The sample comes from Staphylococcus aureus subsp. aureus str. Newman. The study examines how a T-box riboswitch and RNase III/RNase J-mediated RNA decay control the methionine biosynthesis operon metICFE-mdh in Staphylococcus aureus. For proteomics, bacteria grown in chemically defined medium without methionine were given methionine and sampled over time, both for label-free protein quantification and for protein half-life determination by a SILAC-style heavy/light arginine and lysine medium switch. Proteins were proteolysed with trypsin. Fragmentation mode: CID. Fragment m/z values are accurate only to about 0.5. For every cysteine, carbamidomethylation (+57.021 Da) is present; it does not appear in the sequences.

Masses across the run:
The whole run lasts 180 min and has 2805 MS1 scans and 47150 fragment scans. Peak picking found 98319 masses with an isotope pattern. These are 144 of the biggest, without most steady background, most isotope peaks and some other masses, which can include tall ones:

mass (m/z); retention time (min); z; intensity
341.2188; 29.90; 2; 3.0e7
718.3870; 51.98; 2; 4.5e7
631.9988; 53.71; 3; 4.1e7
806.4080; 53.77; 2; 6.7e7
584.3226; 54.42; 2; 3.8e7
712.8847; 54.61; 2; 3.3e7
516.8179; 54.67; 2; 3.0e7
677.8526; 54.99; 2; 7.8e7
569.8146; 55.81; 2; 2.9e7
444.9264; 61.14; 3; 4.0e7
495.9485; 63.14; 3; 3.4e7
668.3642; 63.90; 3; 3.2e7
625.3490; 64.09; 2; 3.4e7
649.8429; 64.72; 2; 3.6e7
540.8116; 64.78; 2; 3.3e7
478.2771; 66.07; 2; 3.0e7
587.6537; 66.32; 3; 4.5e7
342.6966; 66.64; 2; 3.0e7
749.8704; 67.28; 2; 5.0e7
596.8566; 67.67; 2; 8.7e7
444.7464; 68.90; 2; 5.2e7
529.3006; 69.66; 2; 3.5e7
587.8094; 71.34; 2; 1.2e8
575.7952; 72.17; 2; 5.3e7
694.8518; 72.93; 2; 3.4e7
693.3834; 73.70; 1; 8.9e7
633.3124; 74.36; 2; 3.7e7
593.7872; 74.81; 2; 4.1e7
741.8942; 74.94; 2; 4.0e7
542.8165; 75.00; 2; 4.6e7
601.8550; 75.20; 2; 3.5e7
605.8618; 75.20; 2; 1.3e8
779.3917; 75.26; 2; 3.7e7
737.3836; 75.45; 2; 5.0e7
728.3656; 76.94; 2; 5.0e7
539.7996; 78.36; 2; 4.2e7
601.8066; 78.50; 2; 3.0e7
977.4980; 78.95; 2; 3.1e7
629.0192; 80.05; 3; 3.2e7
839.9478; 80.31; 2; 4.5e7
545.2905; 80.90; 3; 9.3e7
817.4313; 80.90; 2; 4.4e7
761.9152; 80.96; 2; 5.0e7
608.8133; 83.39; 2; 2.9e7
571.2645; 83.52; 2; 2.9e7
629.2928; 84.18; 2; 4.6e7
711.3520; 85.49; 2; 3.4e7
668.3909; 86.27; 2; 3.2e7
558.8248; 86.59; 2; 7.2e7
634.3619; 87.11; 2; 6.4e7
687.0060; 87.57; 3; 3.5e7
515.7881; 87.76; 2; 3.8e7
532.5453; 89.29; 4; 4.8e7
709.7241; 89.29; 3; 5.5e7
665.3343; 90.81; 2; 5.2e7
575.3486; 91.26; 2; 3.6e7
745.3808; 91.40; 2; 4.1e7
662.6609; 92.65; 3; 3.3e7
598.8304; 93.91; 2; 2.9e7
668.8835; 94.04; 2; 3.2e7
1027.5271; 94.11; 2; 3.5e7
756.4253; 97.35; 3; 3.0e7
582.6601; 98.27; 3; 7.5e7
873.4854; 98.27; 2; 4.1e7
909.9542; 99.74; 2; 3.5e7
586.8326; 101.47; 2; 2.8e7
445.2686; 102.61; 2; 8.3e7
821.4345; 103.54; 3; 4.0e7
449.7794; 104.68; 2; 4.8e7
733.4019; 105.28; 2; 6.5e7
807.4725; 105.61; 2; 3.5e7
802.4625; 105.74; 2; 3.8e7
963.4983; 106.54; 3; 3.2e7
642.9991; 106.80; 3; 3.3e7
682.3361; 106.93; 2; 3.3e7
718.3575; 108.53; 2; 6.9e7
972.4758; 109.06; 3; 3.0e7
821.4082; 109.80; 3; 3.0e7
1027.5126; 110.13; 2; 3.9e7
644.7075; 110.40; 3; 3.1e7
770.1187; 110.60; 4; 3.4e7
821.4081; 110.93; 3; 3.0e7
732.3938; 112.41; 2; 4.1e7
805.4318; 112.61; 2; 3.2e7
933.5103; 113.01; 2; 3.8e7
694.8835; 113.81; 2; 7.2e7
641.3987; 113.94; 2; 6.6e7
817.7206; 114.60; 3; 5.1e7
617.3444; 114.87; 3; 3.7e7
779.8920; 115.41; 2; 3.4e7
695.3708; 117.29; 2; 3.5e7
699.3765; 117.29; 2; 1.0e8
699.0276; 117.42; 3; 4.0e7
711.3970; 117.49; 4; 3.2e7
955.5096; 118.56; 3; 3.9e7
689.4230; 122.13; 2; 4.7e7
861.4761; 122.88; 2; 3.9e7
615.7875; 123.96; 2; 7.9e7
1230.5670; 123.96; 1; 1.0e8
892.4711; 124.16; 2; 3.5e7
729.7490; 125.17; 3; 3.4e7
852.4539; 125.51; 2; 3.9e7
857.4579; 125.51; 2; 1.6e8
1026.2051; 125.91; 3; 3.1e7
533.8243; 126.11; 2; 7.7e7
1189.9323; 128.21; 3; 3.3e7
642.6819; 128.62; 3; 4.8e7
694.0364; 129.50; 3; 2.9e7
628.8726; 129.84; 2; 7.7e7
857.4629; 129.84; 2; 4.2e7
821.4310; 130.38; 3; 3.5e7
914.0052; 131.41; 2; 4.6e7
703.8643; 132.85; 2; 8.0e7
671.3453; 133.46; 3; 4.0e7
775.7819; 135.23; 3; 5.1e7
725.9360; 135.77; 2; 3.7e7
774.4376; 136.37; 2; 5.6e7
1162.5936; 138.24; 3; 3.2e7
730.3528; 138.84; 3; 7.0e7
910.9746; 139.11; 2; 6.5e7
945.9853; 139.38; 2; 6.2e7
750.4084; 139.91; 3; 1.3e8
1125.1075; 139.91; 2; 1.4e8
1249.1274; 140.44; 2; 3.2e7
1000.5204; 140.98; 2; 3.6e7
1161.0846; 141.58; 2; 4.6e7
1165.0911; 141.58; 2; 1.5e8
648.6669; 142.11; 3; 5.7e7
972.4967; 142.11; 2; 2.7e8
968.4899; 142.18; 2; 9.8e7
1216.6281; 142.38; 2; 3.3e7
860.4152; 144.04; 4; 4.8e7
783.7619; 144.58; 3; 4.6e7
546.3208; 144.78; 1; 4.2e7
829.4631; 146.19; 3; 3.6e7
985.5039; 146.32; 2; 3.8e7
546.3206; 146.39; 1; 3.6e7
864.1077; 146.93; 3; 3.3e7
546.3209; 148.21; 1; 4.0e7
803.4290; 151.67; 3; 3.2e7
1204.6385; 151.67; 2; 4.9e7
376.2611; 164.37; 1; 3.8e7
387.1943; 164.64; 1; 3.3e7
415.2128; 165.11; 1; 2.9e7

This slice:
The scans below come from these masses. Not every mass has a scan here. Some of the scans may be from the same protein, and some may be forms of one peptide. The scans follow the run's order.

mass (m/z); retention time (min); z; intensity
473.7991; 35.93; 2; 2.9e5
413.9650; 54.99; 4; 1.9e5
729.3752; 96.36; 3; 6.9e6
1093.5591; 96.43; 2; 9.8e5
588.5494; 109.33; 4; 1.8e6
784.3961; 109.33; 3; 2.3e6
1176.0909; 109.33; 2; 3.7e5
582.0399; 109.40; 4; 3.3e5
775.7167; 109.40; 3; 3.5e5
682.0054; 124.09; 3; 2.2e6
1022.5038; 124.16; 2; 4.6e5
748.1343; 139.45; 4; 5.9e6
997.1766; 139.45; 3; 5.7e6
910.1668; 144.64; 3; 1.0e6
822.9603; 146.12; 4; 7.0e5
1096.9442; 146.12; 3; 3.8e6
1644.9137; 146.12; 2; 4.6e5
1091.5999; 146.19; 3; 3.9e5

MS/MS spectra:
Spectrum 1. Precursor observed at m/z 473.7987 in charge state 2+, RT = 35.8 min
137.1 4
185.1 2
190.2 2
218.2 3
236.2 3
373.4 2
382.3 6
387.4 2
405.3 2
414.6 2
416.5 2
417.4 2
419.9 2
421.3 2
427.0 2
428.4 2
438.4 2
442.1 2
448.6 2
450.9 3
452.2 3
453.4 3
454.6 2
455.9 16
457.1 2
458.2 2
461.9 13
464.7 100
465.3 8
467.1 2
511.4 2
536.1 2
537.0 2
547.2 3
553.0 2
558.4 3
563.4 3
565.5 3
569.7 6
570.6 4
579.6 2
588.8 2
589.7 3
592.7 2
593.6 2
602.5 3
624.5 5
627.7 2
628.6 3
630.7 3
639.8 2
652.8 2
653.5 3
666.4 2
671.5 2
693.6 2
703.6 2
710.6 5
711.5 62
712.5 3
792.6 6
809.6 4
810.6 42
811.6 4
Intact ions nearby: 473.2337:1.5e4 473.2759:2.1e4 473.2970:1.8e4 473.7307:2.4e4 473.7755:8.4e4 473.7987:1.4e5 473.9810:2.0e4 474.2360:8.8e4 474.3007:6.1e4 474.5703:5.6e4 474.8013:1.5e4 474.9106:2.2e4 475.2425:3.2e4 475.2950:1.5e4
Fragment ions: 382.3 (y4); 511.4 (y5); 624.5 (y6); 711.5 (y7); 810.6 (y8); 236.2 (b2); 565.5 (b5); 218.2 (b2-H2O); 464.7 (parent-H2O²⁺); 712.5 (y7+i); 811.6 (y8+i)
Top hit: K[Label:13C(6)15N(2)]VSLELGGK[Label:13C(6)15N(2)]
Estimated probability: 95%
Also possible: none in contention
Protein: Putative aldehyde dehydrogenase (SAV2122, Q99SD6)

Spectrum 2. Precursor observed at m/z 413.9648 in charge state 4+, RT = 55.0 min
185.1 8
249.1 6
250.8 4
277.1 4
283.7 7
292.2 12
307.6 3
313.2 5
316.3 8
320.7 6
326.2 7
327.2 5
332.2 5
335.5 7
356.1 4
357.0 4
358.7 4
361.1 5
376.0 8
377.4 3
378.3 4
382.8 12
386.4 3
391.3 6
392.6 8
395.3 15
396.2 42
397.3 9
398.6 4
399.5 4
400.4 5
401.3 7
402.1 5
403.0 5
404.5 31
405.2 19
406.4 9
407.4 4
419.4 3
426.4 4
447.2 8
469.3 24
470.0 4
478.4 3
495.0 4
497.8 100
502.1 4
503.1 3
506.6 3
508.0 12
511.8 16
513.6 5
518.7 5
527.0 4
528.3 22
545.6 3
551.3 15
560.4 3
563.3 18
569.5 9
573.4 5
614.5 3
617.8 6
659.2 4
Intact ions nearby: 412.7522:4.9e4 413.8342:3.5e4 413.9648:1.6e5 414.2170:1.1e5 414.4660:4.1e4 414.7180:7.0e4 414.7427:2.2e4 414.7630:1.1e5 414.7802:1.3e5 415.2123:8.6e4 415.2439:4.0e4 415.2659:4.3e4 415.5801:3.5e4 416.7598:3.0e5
Fragment ions: 185.1 (y1); 426.4 (y4); 573.4 (y5); 469.3 (y8²⁺); 497.8 (y9²⁺); 563.3 (y10²⁺); 528.3 (b4); 659.2 (b5)
Top hit: VHYQMGLNHFVAAR[Label:13C(6)15N(4)]
Estimated probability: 99%
Also possible: none in contention
Protein: Putative aldehyde dehydrogenase (SAV2122, Q99SD6)

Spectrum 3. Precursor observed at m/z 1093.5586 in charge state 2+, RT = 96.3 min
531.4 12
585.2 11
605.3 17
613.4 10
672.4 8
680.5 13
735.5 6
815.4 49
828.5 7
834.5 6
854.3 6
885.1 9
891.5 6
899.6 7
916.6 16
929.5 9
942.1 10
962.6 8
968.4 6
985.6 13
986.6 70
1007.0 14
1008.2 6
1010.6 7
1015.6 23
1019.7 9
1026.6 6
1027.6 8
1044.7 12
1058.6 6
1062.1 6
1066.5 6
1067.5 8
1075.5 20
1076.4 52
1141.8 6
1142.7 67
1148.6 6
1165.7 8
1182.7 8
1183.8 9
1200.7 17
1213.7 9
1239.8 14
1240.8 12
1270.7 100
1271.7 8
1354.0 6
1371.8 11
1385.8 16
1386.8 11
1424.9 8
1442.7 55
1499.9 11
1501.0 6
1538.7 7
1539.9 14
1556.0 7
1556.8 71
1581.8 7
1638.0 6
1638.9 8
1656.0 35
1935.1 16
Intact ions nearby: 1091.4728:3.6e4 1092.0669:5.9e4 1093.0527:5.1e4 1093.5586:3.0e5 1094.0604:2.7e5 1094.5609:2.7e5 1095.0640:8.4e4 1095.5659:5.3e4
Fragment ions: 605.3 (y5); 815.4 (y7); 929.5 (y8); 986.6 (y9); 1142.7 (y11); 1213.7 (y12); 1270.7 (y13); 1385.8 (y14); 1442.7 (y15); 1556.8 (y16); 1656.0 (y17); 828.5 (y17²⁺); 885.1 (y18²⁺); 942.1 (y19²⁺); 1015.6 (y20²⁺); 531.4 (b5); 916.6 (b9); 1044.7 (b11); 1200.7 (b13); 1371.8 (b15); 1581.8 (b17); 1935.1 (b20); 1424.9 (y15-H2O); 1538.7 (y16-H2O); 1539.9 (y16-NH3); 1638.0 (y17-H2O); 1638.9 (y17-NH3); 613.4 (b6-NH3); 899.6 (b9-NH3); 1026.6 (b11-H2O); 1027.6 (b11-NH3); 1182.7 (b13-H2O); 1183.8 (b13-NH3); 1239.8 (b14-H2O); 1240.8 (b14-H2O+i); 1271.7 (y13+i); 1386.8 (y14+i)
Top hit: GVFNLVNGDGAGVGNPLSEHPK[Label:13C(6)15N(2)]
Estimated probability: 99%
Also possible: none in contention
Protein: Putative aldehyde dehydrogenase (SAV2122, Q99SD6)

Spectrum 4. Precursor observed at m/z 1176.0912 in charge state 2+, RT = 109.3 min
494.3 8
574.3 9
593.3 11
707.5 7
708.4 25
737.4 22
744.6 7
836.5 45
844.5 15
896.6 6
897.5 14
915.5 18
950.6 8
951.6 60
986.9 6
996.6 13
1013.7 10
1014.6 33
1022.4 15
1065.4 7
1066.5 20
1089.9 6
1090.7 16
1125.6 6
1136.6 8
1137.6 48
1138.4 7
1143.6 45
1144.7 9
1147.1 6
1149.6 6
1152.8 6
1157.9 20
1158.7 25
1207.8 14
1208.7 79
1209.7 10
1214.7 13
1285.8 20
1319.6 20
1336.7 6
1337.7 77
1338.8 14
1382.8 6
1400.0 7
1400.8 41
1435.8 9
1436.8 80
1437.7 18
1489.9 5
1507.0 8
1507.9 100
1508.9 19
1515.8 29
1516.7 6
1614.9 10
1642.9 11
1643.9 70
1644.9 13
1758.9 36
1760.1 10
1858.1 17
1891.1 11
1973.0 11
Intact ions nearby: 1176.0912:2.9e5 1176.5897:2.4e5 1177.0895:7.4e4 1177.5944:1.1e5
Fragment ions: 574.3 (y4); 737.4 (y5); 836.5 (y6); 951.6 (y7); 1066.5 (y8); 1137.6 (y9); 1208.7 (y10); 1337.7 (y11); 1436.8 (y12); 1507.9 (y13); 1643.9 (y14); 1758.9 (y15); 1858.1 (y16); 1973.0 (y17); 1090.7 (y19²⁺); 494.3 (b5); 593.3 (b6); 708.4 (b7); 844.5 (b8); 915.5 (b9); 1014.6 (b10); 1143.6 (b11); 1214.7 (b12); 1285.8 (b13); 1400.8 (b14); 1515.8 (b15); 1614.9 (b16); 1891.1 (b18); 1319.6 (y11-H2O); 1489.9 (y13-H2O); 1013.7 (y18-H2O²⁺); 897.5 (b9-H2O); 996.6 (b10-H2O); 1125.6 (b11-H2O); 1382.8 (b14-H2O); 1138.4 (y9+i); 1144.7 (b11+i); 1209.7 (y10+i); 1338.8 (y11+i); 1437.7 (y12+i); 1508.9 (y13+i); 1516.7 (b15+i); 1644.9 (y14+i)
Top hit: GNK[Label:13C(6)15N(2)]ADVDK[Label:13C(6)15N(2)]AVEAADDVYLEFR[Label:13C(6)15N(4)]
Estimated probability: 99%
Also possible: none in contention
Protein: Putative aldehyde dehydrogenase (SAV2122, Q99SD6)

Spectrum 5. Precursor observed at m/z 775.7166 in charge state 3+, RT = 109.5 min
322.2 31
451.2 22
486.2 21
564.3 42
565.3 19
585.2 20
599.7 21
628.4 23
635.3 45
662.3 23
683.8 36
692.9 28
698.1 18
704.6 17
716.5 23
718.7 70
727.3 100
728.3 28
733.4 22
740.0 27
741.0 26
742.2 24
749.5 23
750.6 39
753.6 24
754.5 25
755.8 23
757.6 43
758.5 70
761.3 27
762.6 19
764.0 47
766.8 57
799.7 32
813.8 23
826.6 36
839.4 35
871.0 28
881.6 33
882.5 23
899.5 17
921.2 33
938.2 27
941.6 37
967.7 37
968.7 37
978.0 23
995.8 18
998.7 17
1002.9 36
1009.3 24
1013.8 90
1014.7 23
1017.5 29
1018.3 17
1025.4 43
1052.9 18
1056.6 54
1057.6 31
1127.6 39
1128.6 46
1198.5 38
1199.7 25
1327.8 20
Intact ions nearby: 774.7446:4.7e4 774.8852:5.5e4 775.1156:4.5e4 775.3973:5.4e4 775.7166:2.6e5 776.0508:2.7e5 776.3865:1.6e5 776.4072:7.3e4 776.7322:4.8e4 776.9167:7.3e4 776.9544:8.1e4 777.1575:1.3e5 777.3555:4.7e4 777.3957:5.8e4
Fragment ions: 322.2 (y2); 451.2 (y3); 564.3 (y4); 727.3 (y5); 826.6 (y6); 941.6 (y7); 1056.6 (y8); 1327.8 (y11); 749.5 (y13²⁺); 813.8 (y14²⁺); 871.0 (y15²⁺); 978.0 (y17²⁺); 1013.8 (y18²⁺); 718.7 (y19³⁺); 486.2 (b5); 585.2 (b6); 899.5 (b9); 998.7 (b10); 635.3 (b13²⁺); 692.9 (b14²⁺); 750.6 (b15²⁺); 799.7 (b16²⁺); 881.6 (b17²⁺); 938.2 (b18²⁺); 1002.9 (b19²⁺); 599.7 (y10²⁺ or b12²⁺); 1127.6 (y9 or b11); 1198.5 (y10 or b12); 565.3 (y4+i); 728.3 (y5+i); 1057.6 (y8+i)
Top hit: GNKADVDKAVEAADDVYLEFR
Estimated probability: 99%
Also possible: none in contention
Protein: Putative aldehyde dehydrogenase (SAV2122, Q99SD6)

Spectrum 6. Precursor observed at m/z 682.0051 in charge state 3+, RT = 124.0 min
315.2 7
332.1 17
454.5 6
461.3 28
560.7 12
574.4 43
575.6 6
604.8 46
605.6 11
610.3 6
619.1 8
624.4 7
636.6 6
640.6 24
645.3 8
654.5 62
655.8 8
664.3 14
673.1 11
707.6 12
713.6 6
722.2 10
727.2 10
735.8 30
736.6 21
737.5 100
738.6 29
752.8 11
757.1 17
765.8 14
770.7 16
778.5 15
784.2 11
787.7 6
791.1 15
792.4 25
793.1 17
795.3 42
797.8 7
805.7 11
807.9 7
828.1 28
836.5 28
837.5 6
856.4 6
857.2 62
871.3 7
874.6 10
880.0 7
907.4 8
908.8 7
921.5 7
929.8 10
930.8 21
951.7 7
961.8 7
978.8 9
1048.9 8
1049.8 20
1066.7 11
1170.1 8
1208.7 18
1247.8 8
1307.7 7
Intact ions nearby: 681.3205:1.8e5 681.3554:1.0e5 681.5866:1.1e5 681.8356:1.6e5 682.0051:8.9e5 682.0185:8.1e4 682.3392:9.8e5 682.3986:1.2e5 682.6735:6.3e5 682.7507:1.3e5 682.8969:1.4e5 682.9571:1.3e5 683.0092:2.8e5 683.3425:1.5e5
Against scan 4, the neutral mass is about 307.17 Da lighter. Shared peaks include scan 4's y4, y5 and y8. Moved by the same mass: scan 4's b10 to 707.6 (b7 here), b12 to 907.4 (b9 here), b16 to 1307.7 (b13 here).
Fragment ions: 332.1 (y2); 461.3 (y3); 574.4 (y4); 737.5 (y5); 1066.7 (y8); 880.0 (y15²⁺); 929.8 (y16²⁺); 707.6 (b7); 907.4 (b9); 454.5 (b9²⁺); 1307.7 (b13); 654.5 (b13²⁺); 735.8 (b14²⁺); 792.4 (b15²⁺); 857.2 (b16²⁺); 930.8 (b17²⁺); 315.2 (y2-NH3); 604.8 (y10²⁺ or b12²⁺); 836.5 (y6 or b8); 1208.7 (y10 or b12); 575.6 (y4+i); 738.6 (y5+i)
Top hit: ADVDK[Label:13C(6)15N(2)]AVEAADDVYLEFR[Label:13C(6)15N(4)]
Estimated probability: 99%
Also possible: none in contention
Protein: Putative aldehyde dehydrogenase (SAV2122, Q99SD6)

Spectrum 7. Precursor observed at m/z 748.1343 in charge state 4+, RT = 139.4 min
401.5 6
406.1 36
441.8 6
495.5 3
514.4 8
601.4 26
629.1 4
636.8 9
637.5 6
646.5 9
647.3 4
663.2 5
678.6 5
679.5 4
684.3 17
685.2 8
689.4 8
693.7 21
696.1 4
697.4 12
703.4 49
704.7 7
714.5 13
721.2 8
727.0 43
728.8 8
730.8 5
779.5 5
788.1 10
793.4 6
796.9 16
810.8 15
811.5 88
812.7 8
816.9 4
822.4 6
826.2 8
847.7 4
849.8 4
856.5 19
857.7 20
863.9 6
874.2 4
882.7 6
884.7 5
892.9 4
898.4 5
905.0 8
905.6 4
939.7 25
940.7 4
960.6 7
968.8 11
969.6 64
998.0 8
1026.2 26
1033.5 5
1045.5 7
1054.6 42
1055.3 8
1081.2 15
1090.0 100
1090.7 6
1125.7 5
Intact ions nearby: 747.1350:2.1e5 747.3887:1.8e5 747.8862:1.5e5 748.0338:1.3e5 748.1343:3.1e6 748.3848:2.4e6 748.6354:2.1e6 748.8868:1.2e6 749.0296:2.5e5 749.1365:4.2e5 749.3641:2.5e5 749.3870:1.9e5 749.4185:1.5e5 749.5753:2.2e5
Fragment ions: 401.5 (y3); 514.4 (y4); 601.4 (y5); 714.5 (y6); 811.5 (y7); 882.7 (y8); 939.7 (y9); 796.9 (b13²⁺); 969.6 (b16²⁺); 1026.2 (b17²⁺); 1054.6 (b18²⁺); 1090.0 (b19²⁺); 697.4 (y6-NH3); 684.3 (b5-H2O); 788.1 (b13-H2O²⁺); 1081.2 (b19-H2O²⁺); 905.0 (b15²⁺ or y17²⁺); 685.2 (b5-H2O+i); 812.7 (y7+i); 940.7 (y9+i)
Top hit: EYENR[Label:13C(6)15N(4)]K[Label:13C(6)15N(2)]DDIVQAITDELGAPLSLSER[Label:13C(6)15N(4)]
Estimated probability: 99%
Also possible: none in contention
Protein: Putative aldehyde dehydrogenase (SAV2122, Q99SD6)

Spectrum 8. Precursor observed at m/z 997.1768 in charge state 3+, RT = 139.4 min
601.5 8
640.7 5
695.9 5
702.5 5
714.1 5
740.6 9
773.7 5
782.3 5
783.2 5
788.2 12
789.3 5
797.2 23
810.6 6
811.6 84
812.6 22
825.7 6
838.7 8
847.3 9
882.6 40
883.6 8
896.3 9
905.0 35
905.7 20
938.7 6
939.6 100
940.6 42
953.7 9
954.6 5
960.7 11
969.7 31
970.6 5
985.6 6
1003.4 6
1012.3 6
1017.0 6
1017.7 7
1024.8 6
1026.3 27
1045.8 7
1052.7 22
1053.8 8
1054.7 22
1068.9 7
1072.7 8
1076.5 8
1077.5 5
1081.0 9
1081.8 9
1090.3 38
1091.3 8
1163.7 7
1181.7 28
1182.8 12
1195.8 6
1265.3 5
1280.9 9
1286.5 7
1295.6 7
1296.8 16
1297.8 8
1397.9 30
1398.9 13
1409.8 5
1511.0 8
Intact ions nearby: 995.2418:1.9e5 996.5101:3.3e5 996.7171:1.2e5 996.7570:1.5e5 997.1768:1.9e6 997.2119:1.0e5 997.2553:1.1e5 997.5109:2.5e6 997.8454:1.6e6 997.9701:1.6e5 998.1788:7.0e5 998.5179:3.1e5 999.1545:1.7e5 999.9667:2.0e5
Same neutral mass as scan 7, at another charge and at about the same time. Recurring here: scan 7's b16²⁺, b17²⁺, b18²⁺, b19²⁺, y5, y7, y8 and y9.
Fragment ions: 601.5 (y5); 811.6 (y7); 882.6 (y8); 939.6 (y9); 1052.7 (y10); 1296.8 (y12); 1397.9 (y13); 1511.0 (y14); 702.5 (b5); 953.7 (b7); 1280.9 (b10); 740.6 (b12²⁺); 797.2 (b13²⁺); 969.7 (b16²⁺); 1026.3 (b17²⁺); 1054.7 (b18²⁺); 1090.3 (b19²⁺); 788.2 (b13-H2O²⁺); 960.7 (b16-H2O²⁺); 1045.8 (b18-H2O²⁺); 838.7 (b14-H2O²⁺ or b6); 896.3 (b15-H2O²⁺ or y17-H2O²⁺); 905.0 (b15²⁺ or y17²⁺); 1181.7 (b9 or y11); 812.6 (y7+i); 883.6 (y8+i); 940.6 (y9+i); 954.6 (b7+i); 1053.8 (y10+i); 1297.8 (y12+i); 1398.9 (y13+i)
Top hit: EYENR[Label:13C(6)15N(4)]K[Label:13C(6)15N(2)]DDIVQAITDELGAPLSLSER[Label:13C(6)15N(4)]
Estimated probability: 99%
Also possible: none in contention
Protein: Putative aldehyde dehydrogenase (SAV2122, Q99SD6)

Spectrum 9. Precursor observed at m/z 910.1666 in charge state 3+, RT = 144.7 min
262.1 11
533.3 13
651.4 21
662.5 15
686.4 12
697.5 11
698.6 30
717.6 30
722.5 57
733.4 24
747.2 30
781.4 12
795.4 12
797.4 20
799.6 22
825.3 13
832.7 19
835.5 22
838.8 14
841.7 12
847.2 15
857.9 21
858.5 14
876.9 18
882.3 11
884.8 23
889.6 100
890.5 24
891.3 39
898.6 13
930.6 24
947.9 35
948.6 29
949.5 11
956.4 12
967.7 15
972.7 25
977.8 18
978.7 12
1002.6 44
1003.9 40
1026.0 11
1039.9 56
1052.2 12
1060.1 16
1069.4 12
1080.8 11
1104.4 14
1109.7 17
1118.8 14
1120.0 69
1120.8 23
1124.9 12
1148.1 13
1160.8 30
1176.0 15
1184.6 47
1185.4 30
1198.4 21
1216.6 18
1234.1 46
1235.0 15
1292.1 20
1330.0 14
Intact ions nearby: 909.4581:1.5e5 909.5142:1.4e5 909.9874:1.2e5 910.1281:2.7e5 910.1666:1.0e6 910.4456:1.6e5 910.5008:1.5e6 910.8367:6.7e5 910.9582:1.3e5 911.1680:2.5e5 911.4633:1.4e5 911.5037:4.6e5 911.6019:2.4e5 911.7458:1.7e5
Fragment ions: 262.1 (y2); 651.4 (y5); 722.5 (y6); 835.5 (y7); 948.6 (y8); 1118.8 (y10); 717.6 (y13²⁺); 1109.7 (y20²⁺); 838.8 (y23³⁺); 533.3 (b11²⁺); 841.7 (b17²⁺); 891.3 (b18²⁺); 947.9 (b19²⁺); 1003.9 (b20²⁺); 1039.9 (b21²⁺); 1104.4 (b22²⁺); 1160.8 (b23²⁺); 1234.1 (b24²⁺); 930.6 (y8-H2O); 882.3 (b18-H2O²⁺); 949.5 (y8+i)
Top hit: AGSPVVLKPSEETPFAAVILAEIFDK
Estimated probability: 99%
Also possible: none in contention
Protein: Putative aldehyde dehydrogenase (SAV2122, Q99SD6)

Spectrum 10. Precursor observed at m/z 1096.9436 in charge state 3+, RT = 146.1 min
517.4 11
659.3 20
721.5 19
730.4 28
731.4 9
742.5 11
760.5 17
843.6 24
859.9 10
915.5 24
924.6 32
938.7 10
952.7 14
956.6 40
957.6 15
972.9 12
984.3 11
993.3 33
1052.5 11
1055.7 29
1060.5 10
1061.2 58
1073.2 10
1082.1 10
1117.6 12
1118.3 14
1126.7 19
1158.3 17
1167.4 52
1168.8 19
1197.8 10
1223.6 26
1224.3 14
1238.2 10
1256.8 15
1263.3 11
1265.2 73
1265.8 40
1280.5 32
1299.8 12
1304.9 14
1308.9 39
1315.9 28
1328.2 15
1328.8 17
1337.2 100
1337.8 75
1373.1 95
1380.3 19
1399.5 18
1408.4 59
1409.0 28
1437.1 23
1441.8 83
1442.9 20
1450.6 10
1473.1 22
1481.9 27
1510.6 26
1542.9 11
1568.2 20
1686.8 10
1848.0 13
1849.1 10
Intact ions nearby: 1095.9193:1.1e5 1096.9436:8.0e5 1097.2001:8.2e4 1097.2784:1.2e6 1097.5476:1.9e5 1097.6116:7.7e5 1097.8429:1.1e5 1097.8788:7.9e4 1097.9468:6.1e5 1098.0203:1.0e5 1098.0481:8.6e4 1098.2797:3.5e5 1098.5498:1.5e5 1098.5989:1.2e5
Fragment ions: 659.3 (y5); 730.4 (y6); 843.6 (y7); 1126.7 (y10); 1197.8 (y11); 1441.8 (y13); 721.5 (y13²⁺); 1542.9 (y14); 993.3 (y18²⁺); 1061.2 (y19²⁺); 1265.2 (y23²⁺); 1308.9 (y24²⁺); 1337.2 (y25²⁺); 1373.1 (y26²⁺); 1408.4 (y27²⁺); 1481.9 (y28²⁺); 760.5 (b9); 1168.8 (b13); 1304.9 (b14); 1848.0 (b19); 924.6 (b19²⁺); 1082.1 (b22²⁺); 1223.6 (b25²⁺); 1280.5 (b26²⁺); 1315.9 (b27²⁺); 1380.3 (b28²⁺); 1437.1 (b29²⁺); 1510.6 (b30²⁺); 1568.2 (b31²⁺); 984.3 (y18-H2O²⁺); 1299.8 (y24-H2O²⁺); 1399.5 (y27-H2O²⁺); 1473.1 (y28-H2O²⁺); 742.5 (b9-H2O); 1073.2 (b22-H2O²⁺); 517.4 (a6); 956.6 (y8 or b11); 1055.7 (y9 or b12); 1117.6 (y20²⁺ or b23²⁺); 1158.3 (b24-H2O²⁺ or y21-H2O²⁺); 1167.4 (y21²⁺ or b24²⁺); 731.4 (y6+i); 1442.9 (y13+i); 1849.1 (b19+i)
Top hit: LAAAFAAGSPVVLK[Label:13C(6)15N(2)]PSEETPFAAVILAEIFDK[Label:13C(6)15N(2)]
Estimated probability: 99%
Also possible: none in contention
Protein: Putative aldehyde dehydrogenase (SAV2122, Q99SD6)

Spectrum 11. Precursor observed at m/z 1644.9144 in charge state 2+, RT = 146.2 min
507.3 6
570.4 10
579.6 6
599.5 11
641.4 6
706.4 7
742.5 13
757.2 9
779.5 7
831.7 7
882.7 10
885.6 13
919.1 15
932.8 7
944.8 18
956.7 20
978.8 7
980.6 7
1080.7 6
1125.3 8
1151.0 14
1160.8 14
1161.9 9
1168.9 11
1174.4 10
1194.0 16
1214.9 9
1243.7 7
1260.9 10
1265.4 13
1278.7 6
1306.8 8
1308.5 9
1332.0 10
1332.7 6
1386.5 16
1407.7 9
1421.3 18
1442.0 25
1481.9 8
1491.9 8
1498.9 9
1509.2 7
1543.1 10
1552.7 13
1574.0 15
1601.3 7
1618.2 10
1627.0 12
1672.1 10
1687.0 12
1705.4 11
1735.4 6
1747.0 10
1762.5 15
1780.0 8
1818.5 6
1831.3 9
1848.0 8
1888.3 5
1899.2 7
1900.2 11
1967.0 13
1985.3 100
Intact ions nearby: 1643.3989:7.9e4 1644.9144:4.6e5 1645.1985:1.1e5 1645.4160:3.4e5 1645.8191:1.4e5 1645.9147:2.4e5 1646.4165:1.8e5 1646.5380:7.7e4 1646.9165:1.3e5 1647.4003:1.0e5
The same neutral mass as scan 10, at another charge and at about the same time. Shared peaks include that scan's b13, y13, y14, y23²⁺ and y28²⁺.
Fragment ions: 1442.0 (y13); 1543.1 (y14); 1672.1 (y15); 1888.3 (y17); 944.8 (y17²⁺); 1985.3 (y18); 1265.4 (y23²⁺); 1481.9 (y28²⁺); 1168.9 (b13); 1618.2 (b17); 1747.0 (b18); 641.4 (y5-H2O); 742.5 (b9-H2O); 1151.0 (b13-H2O); 956.7 (b11 or y8)
Top hit: LAAAFAAGSPVVLK[Label:13C(6)15N(2)]PSEETPFAAVILAEIFDK[Label:13C(6)15N(2)]
Estimated probability: 90%
Also possible: none in contention
Protein: Putative aldehyde dehydrogenase (SAV2122, Q99SD6)

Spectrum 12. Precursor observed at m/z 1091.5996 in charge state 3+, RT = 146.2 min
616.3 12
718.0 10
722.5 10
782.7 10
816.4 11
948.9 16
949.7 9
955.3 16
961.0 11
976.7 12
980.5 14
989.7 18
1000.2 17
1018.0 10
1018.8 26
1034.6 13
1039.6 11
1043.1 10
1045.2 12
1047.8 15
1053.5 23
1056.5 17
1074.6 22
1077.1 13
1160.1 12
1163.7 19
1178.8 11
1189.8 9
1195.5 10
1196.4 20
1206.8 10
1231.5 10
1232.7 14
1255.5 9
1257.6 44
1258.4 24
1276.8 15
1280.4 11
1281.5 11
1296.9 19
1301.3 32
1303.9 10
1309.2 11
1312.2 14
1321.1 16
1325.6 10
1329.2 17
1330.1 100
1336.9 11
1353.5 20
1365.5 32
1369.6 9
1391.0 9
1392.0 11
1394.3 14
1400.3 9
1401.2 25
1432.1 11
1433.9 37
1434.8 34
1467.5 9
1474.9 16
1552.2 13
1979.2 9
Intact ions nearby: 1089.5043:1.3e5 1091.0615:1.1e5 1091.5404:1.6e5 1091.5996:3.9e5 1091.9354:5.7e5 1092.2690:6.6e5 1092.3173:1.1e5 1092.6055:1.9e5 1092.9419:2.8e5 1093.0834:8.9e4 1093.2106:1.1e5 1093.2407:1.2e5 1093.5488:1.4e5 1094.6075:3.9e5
Relative to scan 10, the neutral mass is about 16.03 Da lighter. Moved by the same mass, divided by the ion's charge: that scan's y19²⁺ to 1053.5, y23²⁺ to 1257.6, y27²⁺ to 1400.3.
Fragment ions: 722.5 (y6); 948.9 (y8); 1047.8 (y9); 1189.8 (y11); 1336.9 (y12); 1433.9 (y13); 1053.5 (y19²⁺); 1257.6 (y23²⁺); 1400.3 (y27²⁺); 616.3 (b7); 1296.9 (b14); 1312.2 (b27²⁺); 949.7 (y8+i); 1434.8 (y13+i)
Top hit: LAAAFAAGSPVVLKPSEETPFAAVILAEIFDK
Estimated probability: 90%
Also possible: none in contention
Protein: Putative aldehyde dehydrogenase (SAV2122, Q99SD6)

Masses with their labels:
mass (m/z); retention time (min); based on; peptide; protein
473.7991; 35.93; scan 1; K[Label:13C(6)15N(2)]VSLELGGK[Label:13C(6)15N(2)]; SAV2122
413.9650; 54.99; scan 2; VHYQMGLNHFVAAR[Label:13C(6)15N(4)]; SAV2122
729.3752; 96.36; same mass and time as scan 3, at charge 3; GVFNLVNGDGAGVGNPLSEHPK[Label:13C(6)15N(2)]; SAV2122
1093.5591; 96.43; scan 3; GVFNLVNGDGAGVGNPLSEHPK[Label:13C(6)15N(2)]; SAV2122
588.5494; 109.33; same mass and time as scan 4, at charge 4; GNK[Label:13C(6)15N(2)]ADVDK[Label:13C(6)15N(2)]AVEAADDVYLEFR[Label:13C(6)15N(4)]; SAV2122
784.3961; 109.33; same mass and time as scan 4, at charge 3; GNK[Label:13C(6)15N(2)]ADVDK[Label:13C(6)15N(2)]AVEAADDVYLEFR[Label:13C(6)15N(4)]; SAV2122
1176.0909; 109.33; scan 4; GNK[Label:13C(6)15N(2)]ADVDK[Label:13C(6)15N(2)]AVEAADDVYLEFR[Label:13C(6)15N(4)]; SAV2122
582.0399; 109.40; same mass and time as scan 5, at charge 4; GNKADVDKAVEAADDVYLEFR; SAV2122
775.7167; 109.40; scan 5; GNKADVDKAVEAADDVYLEFR; SAV2122
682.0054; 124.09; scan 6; ADVDK[Label:13C(6)15N(2)]AVEAADDVYLEFR[Label:13C(6)15N(4)]; SAV2122
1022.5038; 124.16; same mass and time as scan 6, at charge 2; ADVDK[Label:13C(6)15N(2)]AVEAADDVYLEFR[Label:13C(6)15N(4)]; SAV2122
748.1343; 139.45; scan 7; EYENR[Label:13C(6)15N(4)]K[Label:13C(6)15N(2)]DDIVQAITDELGAPLSLSER[Label:13C(6)15N(4)]; SAV2122
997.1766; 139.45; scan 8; EYENR[Label:13C(6)15N(4)]K[Label:13C(6)15N(2)]DDIVQAITDELGAPLSLSER[Label:13C(6)15N(4)]; SAV2122
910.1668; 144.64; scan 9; AGSPVVLKPSEETPFAAVILAEIFDK; SAV2122
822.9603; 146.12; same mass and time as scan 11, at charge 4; LAAAFAAGSPVVLK[Label:13C(6)15N(2)]PSEETPFAAVILAEIFDK[Label:13C(6)15N(2)]; SAV2122
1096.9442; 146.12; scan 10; LAAAFAAGSPVVLK[Label:13C(6)15N(2)]PSEETPFAAVILAEIFDK[Label:13C(6)15N(2)]; SAV2122
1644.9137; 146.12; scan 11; LAAAFAAGSPVVLK[Label:13C(6)15N(2)]PSEETPFAAVILAEIFDK[Label:13C(6)15N(2)]; SAV2122
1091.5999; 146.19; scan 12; LAAAFAAGSPVVLKPSEETPFAAVILAEIFDK; SAV2122

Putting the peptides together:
- Scans 1, 2, 3, 4, 5, 6, 7, 8, 9, 10, 11 and 12: 8 peptides of Putative aldehyde dehydrogenase (SAV2122, Q99SD6). These scans cover residues 39-59, 76-115, 157-188, 194-215 and 241-249 of its 475 residues.